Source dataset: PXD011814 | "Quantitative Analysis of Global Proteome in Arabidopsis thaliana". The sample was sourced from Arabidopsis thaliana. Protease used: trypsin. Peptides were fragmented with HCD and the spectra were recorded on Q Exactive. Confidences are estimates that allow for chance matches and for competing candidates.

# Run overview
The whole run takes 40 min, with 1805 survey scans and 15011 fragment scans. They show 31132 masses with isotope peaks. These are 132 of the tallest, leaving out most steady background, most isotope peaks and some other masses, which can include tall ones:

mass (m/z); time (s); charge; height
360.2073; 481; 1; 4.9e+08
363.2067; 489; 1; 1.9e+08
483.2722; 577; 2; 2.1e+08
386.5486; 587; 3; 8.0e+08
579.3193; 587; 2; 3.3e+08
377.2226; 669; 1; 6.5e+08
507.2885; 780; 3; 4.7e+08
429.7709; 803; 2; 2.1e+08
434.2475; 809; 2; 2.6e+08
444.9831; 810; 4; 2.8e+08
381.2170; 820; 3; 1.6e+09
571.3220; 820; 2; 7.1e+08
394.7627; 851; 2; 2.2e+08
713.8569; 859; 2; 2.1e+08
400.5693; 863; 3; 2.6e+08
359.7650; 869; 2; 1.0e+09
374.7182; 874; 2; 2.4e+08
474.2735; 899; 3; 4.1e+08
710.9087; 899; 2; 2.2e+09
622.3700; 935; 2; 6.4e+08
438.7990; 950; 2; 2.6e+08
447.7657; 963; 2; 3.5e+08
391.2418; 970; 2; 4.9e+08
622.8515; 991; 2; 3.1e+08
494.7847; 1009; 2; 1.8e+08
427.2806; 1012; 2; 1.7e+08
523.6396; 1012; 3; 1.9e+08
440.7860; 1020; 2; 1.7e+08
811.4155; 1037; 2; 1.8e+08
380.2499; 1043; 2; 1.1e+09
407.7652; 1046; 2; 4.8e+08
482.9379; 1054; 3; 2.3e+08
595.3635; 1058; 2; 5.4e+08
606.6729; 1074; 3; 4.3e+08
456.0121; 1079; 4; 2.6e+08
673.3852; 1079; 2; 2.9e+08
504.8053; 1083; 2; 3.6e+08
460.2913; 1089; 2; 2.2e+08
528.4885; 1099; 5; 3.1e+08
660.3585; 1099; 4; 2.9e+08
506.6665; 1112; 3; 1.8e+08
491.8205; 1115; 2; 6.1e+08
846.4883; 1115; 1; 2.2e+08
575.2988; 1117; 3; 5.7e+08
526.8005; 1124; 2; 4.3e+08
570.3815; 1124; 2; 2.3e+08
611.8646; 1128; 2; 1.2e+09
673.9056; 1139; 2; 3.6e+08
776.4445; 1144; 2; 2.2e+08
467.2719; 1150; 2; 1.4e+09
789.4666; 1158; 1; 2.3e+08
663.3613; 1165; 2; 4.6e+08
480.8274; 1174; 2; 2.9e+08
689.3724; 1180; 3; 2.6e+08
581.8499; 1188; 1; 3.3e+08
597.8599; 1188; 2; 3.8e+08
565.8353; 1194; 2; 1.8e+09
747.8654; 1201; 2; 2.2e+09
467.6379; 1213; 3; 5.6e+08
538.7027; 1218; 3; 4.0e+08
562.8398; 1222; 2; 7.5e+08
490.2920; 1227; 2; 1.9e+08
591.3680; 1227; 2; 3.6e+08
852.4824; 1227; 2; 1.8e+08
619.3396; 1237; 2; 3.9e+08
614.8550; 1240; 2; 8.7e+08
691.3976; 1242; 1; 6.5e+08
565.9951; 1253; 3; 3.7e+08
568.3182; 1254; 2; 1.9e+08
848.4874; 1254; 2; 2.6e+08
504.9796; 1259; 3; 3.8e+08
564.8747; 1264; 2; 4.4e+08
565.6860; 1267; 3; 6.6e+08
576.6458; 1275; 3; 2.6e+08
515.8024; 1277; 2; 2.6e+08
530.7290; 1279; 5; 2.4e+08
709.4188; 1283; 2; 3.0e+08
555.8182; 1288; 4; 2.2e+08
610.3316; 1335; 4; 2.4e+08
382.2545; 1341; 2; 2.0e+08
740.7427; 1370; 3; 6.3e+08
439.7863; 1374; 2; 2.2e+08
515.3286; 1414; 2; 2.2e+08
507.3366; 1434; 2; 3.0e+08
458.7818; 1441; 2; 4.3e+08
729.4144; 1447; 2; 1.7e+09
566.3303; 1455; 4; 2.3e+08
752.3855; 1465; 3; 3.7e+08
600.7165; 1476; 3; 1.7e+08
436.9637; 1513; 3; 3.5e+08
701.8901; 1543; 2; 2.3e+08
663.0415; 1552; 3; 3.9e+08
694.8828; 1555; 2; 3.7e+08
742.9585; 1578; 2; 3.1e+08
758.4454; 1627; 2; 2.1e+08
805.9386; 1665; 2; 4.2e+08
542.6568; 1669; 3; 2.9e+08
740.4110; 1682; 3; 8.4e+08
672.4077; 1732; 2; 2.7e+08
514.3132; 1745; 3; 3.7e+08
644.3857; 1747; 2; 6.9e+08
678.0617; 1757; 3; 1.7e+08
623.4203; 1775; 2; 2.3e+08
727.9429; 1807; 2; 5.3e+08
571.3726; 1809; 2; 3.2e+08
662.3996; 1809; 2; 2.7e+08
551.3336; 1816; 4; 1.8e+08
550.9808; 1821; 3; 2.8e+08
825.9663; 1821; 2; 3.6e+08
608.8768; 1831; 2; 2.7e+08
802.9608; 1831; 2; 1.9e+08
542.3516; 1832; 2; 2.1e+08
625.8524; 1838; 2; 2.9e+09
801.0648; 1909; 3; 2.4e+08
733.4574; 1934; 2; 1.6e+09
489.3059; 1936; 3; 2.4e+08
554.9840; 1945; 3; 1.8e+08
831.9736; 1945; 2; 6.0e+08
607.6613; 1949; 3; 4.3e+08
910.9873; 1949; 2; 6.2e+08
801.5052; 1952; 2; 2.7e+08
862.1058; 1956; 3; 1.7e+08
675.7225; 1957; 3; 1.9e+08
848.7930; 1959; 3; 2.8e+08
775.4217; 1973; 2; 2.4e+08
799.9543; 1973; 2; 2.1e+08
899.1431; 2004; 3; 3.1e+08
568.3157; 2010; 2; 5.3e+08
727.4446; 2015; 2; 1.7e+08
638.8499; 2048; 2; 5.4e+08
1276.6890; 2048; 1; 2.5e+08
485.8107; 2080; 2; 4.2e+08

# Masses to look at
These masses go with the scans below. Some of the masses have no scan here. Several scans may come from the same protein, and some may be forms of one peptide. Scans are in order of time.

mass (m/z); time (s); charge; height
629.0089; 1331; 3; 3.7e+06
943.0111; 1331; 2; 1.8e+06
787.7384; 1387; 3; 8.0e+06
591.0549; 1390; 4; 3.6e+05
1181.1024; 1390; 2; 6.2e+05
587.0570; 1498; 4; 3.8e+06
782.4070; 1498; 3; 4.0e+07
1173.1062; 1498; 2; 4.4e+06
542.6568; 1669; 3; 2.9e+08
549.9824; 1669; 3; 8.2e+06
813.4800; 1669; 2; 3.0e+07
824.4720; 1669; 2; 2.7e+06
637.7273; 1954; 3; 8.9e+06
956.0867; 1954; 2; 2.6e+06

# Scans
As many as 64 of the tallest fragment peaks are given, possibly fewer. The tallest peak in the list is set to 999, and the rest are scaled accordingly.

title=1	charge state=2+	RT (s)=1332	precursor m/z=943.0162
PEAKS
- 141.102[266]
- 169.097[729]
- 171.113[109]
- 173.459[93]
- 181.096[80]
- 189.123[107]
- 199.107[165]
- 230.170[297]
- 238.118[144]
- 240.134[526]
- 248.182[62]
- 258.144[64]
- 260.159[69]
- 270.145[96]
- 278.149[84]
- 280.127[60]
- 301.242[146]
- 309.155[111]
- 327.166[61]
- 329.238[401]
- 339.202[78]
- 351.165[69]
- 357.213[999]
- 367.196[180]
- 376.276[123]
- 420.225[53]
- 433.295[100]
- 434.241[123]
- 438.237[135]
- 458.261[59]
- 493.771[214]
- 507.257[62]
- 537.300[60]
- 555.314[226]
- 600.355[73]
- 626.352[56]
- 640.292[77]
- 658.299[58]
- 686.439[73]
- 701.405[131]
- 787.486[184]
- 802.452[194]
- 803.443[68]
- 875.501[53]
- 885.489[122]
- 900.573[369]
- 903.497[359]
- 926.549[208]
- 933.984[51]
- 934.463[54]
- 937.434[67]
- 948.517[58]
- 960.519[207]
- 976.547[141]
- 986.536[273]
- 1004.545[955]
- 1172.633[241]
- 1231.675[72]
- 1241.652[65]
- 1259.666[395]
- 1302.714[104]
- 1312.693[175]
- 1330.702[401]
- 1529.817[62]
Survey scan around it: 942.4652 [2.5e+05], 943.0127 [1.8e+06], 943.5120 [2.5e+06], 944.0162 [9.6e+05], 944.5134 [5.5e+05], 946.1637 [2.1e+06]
Leading candidate: (+229.16)-VPSSTTTTPASAPTPAAV, probability 90%
Annotation: internal PA-CO 141.102 | internal PA 169.097 | y2-H2O 171.113 | internal TP-H2O 181.096 | y2 189.123 | internal TP 199.107 | whole tag 230.170 | internal PAA 240.134 | y3 260.159 | internal TPA 270.145 | a1 301.242 | internal PASA 327.166 | b1 329.238 | y4-H2O 339.202 | y4 357.213 | internal APTP 367.196 | internal PTPAA 438.237 | y5 458.261 | y6-H2O 537.300 | y6 555.314 | b4 600.355 | y7 626.352 | b5 701.405 | b6 802.452 | a7 875.501 | b7-H2O 885.489 | b7 903.497 | a8 976.547 | b8-H2O 986.536 | b8 1004.545 | b10 1172.633 | a11 1231.675 | b11-H2O 1241.652 | b11 1259.666 | a12 1302.714 | b12-H2O 1312.693 | b12 1330.702

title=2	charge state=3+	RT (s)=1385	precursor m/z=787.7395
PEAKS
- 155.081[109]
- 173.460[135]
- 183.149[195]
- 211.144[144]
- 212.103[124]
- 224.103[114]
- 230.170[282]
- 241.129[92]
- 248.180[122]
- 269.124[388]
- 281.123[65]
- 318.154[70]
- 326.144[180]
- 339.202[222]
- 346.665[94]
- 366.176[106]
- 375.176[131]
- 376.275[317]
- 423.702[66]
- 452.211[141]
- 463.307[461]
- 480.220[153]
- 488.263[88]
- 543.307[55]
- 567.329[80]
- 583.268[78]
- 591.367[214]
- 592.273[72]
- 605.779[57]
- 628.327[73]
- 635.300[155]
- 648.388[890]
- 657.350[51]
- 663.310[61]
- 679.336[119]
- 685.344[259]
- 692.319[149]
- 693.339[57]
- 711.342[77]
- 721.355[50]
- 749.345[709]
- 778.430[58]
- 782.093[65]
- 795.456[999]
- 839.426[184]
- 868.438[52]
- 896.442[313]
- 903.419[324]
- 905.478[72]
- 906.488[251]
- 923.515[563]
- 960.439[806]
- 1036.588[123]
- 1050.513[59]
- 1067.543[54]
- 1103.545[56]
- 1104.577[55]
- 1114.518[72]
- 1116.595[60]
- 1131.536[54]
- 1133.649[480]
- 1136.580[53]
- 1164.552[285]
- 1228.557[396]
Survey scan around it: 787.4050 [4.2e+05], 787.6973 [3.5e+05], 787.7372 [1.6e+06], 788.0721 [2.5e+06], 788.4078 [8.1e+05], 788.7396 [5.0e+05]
Leading candidate: (+229.16)-SGGGM(+15.99)GGPGGPGNPLQFGQSK(+229.16), probability 99%
Annotation: internal GP 155.081 | internal PL-CO 183.149 | internal PL 211.144 | internal NP 212.103 | whole tag 230.170 | internal PGN 269.124 | internal GPGN 326.144 | internal PLQ 339.202 | internal PGNP 366.176 | y1 376.275 | y2 463.307 | internal PGGPGN 480.220 | b4 488.263 | y8++ 567.329 | y3 591.367 | b6-CH4SO 628.327 | b5 635.300 | y4 648.388 | b7-CH4SO 685.344 | b6 692.319 | a7 721.355 | b7 749.345 | y5-NH3 778.430 | y5 795.456 | b9-CH4SO 839.426 | b10-CH4SO 896.442 | b9 903.419 | y6-NH3 906.488 | y6 923.515 | b10 960.439 | y7 1036.588 | b12-CH4SO 1050.513 | b12 1114.518 | y8 1133.649 | b13-CH4SO 1164.552 | b13 1228.557

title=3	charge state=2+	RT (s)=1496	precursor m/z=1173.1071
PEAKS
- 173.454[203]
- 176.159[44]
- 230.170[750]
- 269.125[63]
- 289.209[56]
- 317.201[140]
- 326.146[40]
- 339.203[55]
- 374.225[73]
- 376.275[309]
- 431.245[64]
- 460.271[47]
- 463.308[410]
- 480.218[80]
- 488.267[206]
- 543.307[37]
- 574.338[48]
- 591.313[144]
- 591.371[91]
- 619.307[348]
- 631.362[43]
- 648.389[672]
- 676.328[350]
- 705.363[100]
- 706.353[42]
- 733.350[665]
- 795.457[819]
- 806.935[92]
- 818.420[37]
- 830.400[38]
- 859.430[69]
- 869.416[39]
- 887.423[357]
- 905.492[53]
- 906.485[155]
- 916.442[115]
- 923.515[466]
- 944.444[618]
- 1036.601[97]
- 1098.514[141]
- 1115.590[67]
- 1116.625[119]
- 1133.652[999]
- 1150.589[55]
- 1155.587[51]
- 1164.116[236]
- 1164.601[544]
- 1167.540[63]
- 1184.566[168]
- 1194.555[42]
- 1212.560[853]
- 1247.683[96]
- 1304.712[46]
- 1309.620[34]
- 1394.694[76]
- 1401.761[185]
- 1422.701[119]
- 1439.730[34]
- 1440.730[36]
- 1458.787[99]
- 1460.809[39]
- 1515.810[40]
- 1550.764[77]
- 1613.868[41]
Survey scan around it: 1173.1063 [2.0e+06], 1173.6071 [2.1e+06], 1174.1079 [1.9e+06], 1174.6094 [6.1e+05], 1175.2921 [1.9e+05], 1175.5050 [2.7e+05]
Against scan 2, this peptide measures about 16.00 Da lighter. The peaks in common include scan 2's y1, y2, y3, y4, y5, y6, y7 and y8. Moved by the same mass: that scan's b5 to 619.307, b6 to 676.328, b7 to 733.350, b9 to 887.423, b10 to 944.444.
Leading candidate: (+229.16)-SGGGMGGPGGPGNPLQFGQSK(+229.16), probability 99%
Annotation: whole tag 230.170 | internal PGN 269.125 | a1 289.209 | b1 317.201 | internal GPGN 326.146 | internal PLQ 339.203 | b2 374.225 | y1 376.275 | b3 431.245 | a4 460.271 | y2 463.308 | internal PGGPGN 480.218 | b4 488.267 | y3-NH3 574.338 | a5 591.313 | y3 591.371 | b5 619.307 | y4-NH3 631.362 | y4 648.389 | b6 676.328 | b7 733.350 | y5 795.457 | y14++ 806.935 | b8 830.400 | a9 859.430 | b9-H2O 869.416 | b9 887.423 | y6-NH3 906.485 | y6 923.515 | b10 944.444 | y7 1036.601 | b12 1098.514 | y8-NH3 1116.625 | y8 1133.652 | precursor-NH3++ 1164.601 | a13 1184.566 | b13-H2O 1194.555 | b13 1212.560 | y9 1247.683 | y10 1304.712 | b14 1309.620 | y11 1401.761 | b15 1422.701 | y12 1458.787 | y13 1515.810 | b16 1550.764

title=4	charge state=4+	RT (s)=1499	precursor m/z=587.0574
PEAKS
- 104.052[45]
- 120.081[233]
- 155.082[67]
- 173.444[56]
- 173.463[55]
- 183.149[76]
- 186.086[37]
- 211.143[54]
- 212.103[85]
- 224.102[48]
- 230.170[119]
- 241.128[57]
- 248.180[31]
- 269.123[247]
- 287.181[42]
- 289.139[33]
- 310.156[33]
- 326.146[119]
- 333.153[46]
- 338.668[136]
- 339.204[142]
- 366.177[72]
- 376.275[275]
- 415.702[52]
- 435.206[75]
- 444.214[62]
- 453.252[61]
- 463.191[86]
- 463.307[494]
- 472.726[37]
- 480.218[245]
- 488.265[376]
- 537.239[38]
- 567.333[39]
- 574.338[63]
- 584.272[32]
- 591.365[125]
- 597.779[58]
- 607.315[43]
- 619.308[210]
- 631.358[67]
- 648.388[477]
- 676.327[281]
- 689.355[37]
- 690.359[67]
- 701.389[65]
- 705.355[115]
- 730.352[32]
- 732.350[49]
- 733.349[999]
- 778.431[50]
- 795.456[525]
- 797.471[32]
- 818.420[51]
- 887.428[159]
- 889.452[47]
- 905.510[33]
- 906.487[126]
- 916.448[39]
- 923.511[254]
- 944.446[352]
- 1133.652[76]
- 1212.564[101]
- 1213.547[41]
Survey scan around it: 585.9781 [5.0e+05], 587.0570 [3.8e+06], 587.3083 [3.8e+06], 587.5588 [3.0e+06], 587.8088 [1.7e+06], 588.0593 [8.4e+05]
The same neutral mass as scan 3, at another charge and at about the same time. The peaks in common include that scan's b13, y1, y2, y3, y4, y5, y6 and y8.
Leading candidate: (+229.16)-SGGGMGGPGGPGNPLQFGQSK(+229.16), probability 99%
Annotation: imm(M) 104.052 | imm(F) 120.081 | internal GP 155.082 | internal PL-CO 183.149 | internal GQ 186.086 | internal PL 211.143 | internal NP 212.103 | whole tag 230.170 | internal PGN 269.123 | y3-H2O++ 287.181 | internal GPGN 326.146 | internal QFG 333.153 | internal PLQ 339.204 | internal PGNP 366.177 | y1 376.275 | y6-H2O++ 453.252 | y2 463.307 | internal PGGPGN 480.218 | b4 488.265 | y8++ 567.333 | y3-NH3 574.338 | y3 591.365 | b5 619.308 | y4-NH3 631.358 | y4 648.388 | b6 676.327 | y11++ 701.389 | a7 705.355 | b7 733.349 | y5-NH3 778.431 | y5 795.456 | b9 887.428 | y6-H2O 905.510 | y6-NH3 906.487 | a10 916.448 | y6 923.511 | b10 944.446 | y8 1133.652 | b13 1212.564

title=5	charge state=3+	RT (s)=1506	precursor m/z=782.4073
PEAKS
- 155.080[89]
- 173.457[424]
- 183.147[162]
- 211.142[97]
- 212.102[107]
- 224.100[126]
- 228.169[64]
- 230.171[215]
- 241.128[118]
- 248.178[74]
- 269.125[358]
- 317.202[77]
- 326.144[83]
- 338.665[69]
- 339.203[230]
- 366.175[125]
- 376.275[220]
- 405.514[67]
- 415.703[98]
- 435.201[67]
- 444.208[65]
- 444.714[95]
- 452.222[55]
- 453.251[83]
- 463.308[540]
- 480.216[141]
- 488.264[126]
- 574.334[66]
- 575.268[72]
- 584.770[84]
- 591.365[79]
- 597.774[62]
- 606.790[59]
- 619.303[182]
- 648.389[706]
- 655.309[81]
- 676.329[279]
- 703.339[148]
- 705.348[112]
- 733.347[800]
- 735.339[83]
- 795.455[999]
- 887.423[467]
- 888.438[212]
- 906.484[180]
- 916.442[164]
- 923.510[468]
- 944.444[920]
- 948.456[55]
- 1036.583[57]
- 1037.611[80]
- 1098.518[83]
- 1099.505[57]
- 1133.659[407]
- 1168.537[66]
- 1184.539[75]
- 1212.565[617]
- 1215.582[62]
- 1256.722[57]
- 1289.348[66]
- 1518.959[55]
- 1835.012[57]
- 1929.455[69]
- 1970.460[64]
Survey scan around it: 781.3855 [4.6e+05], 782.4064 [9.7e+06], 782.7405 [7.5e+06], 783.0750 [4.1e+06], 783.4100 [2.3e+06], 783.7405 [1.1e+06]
Same neutral mass as scan 3, at another charge and at about the same time. The peaks in common include that scan's y1, y2, y3, y4, y5, y6, y7 and y8.
Leading candidate: (+229.16)-SGGGMGGPGGPGNPLQFGQSK(+229.16), probability 99%
Annotation: internal GP 155.080 | internal PL-CO 183.147 | internal PL 211.142 | internal NP 212.102 | whole tag 230.171 | internal PGN 269.125 | b1 317.202 | internal GPGN 326.144 | internal PLQ 339.203 | internal PGNP 366.175 | y1 376.275 | y6-H2O++ 453.251 | y2 463.308 | internal PGGPGN 480.216 | b4 488.264 | y3-NH3 574.334 | y3 591.365 | b5 619.303 | y4 648.389 | b6 676.329 | b7 733.347 | y5 795.455 | b9 887.423 | y6-NH3 906.484 | y6 923.510 | b10 944.444 | y7 1036.583 | b12 1098.518 | y8 1133.659 | b13 1212.565

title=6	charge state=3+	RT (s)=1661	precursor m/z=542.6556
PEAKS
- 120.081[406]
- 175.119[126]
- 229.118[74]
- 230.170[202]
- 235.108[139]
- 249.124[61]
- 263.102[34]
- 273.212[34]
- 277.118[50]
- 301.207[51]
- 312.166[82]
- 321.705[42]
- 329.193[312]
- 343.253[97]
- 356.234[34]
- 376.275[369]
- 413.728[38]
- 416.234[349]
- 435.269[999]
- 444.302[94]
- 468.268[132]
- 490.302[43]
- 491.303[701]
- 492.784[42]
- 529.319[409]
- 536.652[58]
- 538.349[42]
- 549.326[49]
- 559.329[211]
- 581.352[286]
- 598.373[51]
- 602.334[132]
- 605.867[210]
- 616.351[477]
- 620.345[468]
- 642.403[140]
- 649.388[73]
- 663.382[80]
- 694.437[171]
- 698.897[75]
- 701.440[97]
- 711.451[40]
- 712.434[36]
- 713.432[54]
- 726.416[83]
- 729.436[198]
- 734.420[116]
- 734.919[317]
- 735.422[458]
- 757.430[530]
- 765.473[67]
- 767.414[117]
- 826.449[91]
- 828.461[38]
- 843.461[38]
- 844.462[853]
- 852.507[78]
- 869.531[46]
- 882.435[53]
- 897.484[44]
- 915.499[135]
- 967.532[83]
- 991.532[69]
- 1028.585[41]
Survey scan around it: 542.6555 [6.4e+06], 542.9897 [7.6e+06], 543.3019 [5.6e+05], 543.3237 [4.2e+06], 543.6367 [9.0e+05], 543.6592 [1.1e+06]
Leading candidate: (+229.16)-ADILDSALLRPGR, probability 99%
Annotation: y1 175.119 | internal DI 229.118 | whole tag 230.170 | a1 273.212 | b1 301.207 | y3-NH3 312.166 | y3 329.193 | y6++ 356.234 | b2 416.234 | y8++ 435.269 | y4-NH3 468.268 | y9++ 492.784 | b3 529.319 | precursor-H2O+++ 536.652 | y10++ 549.326 | y5-NH3 581.352 | y5 598.373 | y11++ 605.867 | b4 642.403 | b10++ 649.388 | y12++ 663.382 | y6-NH3 694.437 | a5 729.436 | b5 757.430 | y7-NH3 765.473 | b6-H2O 826.449 | b6 844.462 | y8-NH3 852.507 | y8 869.531 | b7-H2O 897.484 | b7 915.499 | y9-NH3 967.532 | b8 1028.585

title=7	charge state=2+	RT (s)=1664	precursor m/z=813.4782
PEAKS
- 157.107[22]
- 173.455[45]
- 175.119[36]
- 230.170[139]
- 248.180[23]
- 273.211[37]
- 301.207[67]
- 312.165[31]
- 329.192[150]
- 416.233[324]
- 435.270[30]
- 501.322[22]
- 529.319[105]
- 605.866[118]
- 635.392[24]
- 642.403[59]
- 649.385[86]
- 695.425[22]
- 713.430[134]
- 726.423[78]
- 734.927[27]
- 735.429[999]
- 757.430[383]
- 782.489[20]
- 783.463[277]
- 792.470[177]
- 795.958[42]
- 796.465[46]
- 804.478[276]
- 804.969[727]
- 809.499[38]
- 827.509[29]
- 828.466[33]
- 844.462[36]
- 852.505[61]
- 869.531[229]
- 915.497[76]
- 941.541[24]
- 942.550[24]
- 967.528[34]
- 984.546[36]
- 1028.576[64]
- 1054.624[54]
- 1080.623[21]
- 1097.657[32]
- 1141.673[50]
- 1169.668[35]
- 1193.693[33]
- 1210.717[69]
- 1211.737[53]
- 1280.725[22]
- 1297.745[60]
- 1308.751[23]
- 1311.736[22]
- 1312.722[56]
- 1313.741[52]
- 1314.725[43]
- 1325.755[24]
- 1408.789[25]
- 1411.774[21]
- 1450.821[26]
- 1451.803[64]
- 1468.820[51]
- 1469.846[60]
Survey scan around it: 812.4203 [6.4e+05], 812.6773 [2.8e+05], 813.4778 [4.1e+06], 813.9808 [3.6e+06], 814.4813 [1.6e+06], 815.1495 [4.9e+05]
The same neutral mass as scan 6, in a different charge state and at about the same time. Shared peaks include that scan's b7, b8, b10++, y1, y3, y8, y8++ and y11++.
Leading candidate: (+229.16)-ADILDSALLRPGR, probability 99%
Annotation: y1-H2O 157.107 | y1 175.119 | whole tag 230.170 | a1 273.211 | b1 301.207 | y3-NH3 312.165 | y3 329.192 | b2 416.233 | y8++ 435.270 | a3 501.322 | b3 529.319 | y11++ 605.866 | b4 642.403 | b10++ 649.385 | b12++ 726.423 | b5 757.430 | y7 782.489 | precursor-H2O++ 804.478 | precursor-NH3++ 804.969 | b6 844.462 | y8-NH3 852.505 | y8 869.531 | b7 915.497 | y9-NH3 967.528 | y9 984.546 | b8 1028.576 | y10-NH3 1080.623 | b9 1141.673 | y11-NH3 1193.693 | y11 1210.717 | b10-NH3 1280.725 | y12 1325.755

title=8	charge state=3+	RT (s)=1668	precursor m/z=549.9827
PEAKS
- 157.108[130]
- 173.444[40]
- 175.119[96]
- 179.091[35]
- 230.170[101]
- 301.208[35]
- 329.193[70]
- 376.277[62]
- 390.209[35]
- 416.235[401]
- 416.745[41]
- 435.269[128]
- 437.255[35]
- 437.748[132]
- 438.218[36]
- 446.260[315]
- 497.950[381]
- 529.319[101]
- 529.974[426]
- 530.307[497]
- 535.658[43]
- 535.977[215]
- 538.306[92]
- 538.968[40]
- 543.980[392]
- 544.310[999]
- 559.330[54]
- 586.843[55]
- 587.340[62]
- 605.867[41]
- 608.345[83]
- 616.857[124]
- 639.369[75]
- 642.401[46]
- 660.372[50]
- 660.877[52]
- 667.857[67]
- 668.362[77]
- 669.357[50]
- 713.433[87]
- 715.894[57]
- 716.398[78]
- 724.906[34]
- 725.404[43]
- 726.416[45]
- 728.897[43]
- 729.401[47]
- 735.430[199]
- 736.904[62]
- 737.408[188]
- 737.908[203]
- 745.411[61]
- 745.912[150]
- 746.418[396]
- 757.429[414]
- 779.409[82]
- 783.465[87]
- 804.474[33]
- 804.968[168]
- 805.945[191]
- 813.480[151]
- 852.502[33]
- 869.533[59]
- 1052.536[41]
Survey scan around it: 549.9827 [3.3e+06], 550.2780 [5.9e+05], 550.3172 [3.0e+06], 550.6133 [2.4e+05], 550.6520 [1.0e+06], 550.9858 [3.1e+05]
Relative to scan 6, the neutral mass is about 21.98 Da heavier. The peaks in common include scan 6's b1, b2, b3, b4, y1, y3, y8 and y8++. Moved by the same mass, divided by the ion's charge: that scan's b5 to 779.409, b10++ to 660.372, y11++ to 616.857.
Leading candidate: (+229.16)-ADILDSALLRPGR with a sodium ion in place of a proton (+21.982 Da); the site is not settled, probability 90%
Annotation: y1-H2O 157.108 | y1 175.119 | whole tag 230.170 | b1 301.208 | y3 329.193 | b2 416.235 | y8++ 435.269 | b3 529.319 | precursor-H2O+++ 543.980 | precursor-NH3+++ 544.310 | y11-NH3++ 608.345 | y11++ 616.857 | b4 642.401 | b10++ 660.372 | b10++ isotope 660.877 | b12-NH3++ 728.897 | b12-NH3++ isotope 729.401 | b12++ 737.408 | b12++ isotope 737.908 | b5 779.409 | y8-NH3 852.502 | y8 869.533

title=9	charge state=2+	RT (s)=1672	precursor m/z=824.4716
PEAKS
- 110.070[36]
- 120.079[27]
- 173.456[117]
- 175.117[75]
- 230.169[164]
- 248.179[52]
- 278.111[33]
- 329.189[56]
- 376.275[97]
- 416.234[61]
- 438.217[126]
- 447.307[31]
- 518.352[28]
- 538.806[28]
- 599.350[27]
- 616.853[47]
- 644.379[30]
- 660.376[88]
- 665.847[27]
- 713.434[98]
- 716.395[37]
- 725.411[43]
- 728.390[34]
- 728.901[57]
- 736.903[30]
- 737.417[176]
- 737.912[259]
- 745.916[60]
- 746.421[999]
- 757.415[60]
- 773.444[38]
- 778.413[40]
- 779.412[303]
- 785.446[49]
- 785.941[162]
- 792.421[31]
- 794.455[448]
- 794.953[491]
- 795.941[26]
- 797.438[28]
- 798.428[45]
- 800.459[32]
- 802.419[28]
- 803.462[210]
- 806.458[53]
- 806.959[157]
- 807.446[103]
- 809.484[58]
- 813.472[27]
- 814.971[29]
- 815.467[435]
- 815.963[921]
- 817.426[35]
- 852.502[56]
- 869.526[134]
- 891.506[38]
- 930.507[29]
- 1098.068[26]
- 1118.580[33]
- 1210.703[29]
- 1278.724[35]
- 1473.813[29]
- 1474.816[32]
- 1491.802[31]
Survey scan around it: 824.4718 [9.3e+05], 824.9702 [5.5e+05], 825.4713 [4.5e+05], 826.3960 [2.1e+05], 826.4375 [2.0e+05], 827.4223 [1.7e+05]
Leading candidate: no peptide assigned

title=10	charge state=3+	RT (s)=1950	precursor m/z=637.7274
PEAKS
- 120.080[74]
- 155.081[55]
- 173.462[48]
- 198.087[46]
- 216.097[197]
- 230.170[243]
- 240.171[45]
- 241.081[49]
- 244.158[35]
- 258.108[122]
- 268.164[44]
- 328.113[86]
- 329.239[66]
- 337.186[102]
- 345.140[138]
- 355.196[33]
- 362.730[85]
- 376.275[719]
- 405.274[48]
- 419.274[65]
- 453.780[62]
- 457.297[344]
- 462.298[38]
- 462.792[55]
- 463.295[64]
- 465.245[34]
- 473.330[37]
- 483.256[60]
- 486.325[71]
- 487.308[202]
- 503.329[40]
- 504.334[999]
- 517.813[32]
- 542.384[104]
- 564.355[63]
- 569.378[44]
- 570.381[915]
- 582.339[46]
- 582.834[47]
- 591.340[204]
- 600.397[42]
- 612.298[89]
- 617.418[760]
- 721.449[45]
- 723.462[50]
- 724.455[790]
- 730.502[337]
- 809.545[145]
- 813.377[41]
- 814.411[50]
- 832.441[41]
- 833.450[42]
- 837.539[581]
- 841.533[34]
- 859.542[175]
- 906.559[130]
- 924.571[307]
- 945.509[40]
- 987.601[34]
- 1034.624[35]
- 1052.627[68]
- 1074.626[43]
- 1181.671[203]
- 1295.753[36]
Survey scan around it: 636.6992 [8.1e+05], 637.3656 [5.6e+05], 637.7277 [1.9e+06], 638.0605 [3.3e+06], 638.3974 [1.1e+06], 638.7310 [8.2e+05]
Leading candidate: (+229.16)-VQLPGLSQELLQK(+229.16), probability 99%
Annotation: internal PG 155.081 | internal SQ-H2O 198.087 | internal SQ 216.097 | whole tag 230.170 | y2-NH3++ 244.158 | internal QE 258.108 | internal LPG 268.164 | b1 329.239 | internal SQE 345.140 | internal PGLS 355.196 | y1 376.275 | b2 457.297 | internal PGLSQ 483.256 | y2-H2O 486.325 | y2-NH3 487.308 | y2 504.334 | a3 542.384 | b3 570.381 | y3-NH3 600.397 | internal PGLSQE 612.298 | y3 617.418 | b5 724.455 | y4 730.502 | a6 809.545 | b6 837.539 | y5-H2O 841.533 | y5 859.542 | b7-H2O 906.559 | b7 924.571 | y6 987.601 | b8-H2O 1034.624 | b8 1052.627 | y7 1074.626 | b9 1181.671

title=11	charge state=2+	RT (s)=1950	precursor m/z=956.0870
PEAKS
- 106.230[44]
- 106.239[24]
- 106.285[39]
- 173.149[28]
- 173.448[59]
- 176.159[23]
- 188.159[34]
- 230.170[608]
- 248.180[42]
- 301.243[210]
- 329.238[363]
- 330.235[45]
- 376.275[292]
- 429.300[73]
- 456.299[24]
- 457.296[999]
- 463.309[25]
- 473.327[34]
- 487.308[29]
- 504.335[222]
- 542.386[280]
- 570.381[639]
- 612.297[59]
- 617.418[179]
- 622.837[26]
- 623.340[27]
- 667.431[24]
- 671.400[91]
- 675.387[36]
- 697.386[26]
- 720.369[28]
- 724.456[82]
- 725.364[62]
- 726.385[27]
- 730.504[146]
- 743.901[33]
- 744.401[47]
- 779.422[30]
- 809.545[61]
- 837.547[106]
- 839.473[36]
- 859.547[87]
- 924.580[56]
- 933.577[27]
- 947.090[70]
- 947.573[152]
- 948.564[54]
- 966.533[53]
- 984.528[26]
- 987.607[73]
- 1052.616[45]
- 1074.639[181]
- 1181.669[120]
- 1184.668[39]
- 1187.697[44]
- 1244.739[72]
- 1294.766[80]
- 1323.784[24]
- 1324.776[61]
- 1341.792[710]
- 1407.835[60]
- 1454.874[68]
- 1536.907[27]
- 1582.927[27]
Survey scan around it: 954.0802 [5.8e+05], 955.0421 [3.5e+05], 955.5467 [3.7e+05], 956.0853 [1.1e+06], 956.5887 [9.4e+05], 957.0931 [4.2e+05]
Same neutral mass as scan 10, at another charge and at about the same time. Recurring here: scan 10's b9, y1, y2, y3, y4, y5, y6 and y7.
Leading candidate: (+229.16)-VQLPGLSQELLQK(+229.16), probability 99%
Annotation: whole tag 230.170 | a1 301.243 | b1 329.238 | y1 376.275 | a2 429.300 | b2 457.296 | y2-NH3 487.308 | y2 504.335 | a3 542.386 | b3 570.381 | internal PGLSQE 612.297 | y3 617.418 | b4 667.431 | y10++ 671.400 | b5 724.456 | y4 730.504 | a6 809.545 | b6 837.547 | y5 859.547 | b7 924.580 | precursor-H2O++ 947.090 | precursor-NH3++ 947.573 | y6 987.607 | b8 1052.616 | y7 1074.639 | b9 1181.669 | y9 1244.739 | b10 1294.766 | y10-H2O 1323.784 | y10-NH3 1324.776 | y10 1341.792 | b11 1407.835 | y11 1454.874 | y12 1582.927

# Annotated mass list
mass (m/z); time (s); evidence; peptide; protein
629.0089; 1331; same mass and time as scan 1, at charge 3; (+229.16)-VPSSTTTTPASAPTPAAV; FTSH2
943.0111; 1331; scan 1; (+229.16)-VPSSTTTTPASAPTPAAV; FTSH2
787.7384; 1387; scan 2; (+229.16)-SGGGM(+15.99)GGPGGPGNPLQFGQSK(+229.16); FTSH2
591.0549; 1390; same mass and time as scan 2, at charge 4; (+229.16)-SGGGM(+15.99)GGPGGPGNPLQFGQSK(+229.16); FTSH2
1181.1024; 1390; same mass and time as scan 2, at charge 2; (+229.16)-SGGGM(+15.99)GGPGGPGNPLQFGQSK(+229.16); FTSH2
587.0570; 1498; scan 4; (+229.16)-SGGGMGGPGGPGNPLQFGQSK(+229.16); FTSH2
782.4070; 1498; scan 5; (+229.16)-SGGGMGGPGGPGNPLQFGQSK(+229.16); FTSH2
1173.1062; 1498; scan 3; (+229.16)-SGGGMGGPGGPGNPLQFGQSK(+229.16); FTSH2
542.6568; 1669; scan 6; (+229.16)-ADILDSALLRPGR; FTSH2 (or a close relative)
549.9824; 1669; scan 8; (+229.16)-ADILDSALLRPGR with a sodium ion in place of a proton (+21.982 Da); the site is not settled; FTSH2 (or a close relative)
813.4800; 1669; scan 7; (+229.16)-ADILDSALLRPGR; FTSH2 (or a close relative)
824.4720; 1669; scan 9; unknown; -
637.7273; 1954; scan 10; (+229.16)-VQLPGLSQELLQK(+229.16); FTSH2 (or a close relative)
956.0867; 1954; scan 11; (+229.16)-VQLPGLSQELLQK(+229.16); FTSH2 (or a close relative)

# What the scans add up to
- Scans 1, 2, 3, 4, 5, 6, 7, 8, 10 and 11: 4 peptides of ATP-dependent zinc metalloprotease FTSH 2, chloroplastic (FTSH2, O80860). These scans cover residues 136-148, 193-213, 375-387 and 678-695 of its 695 residues. 2 of the peptides could also come from a close relative.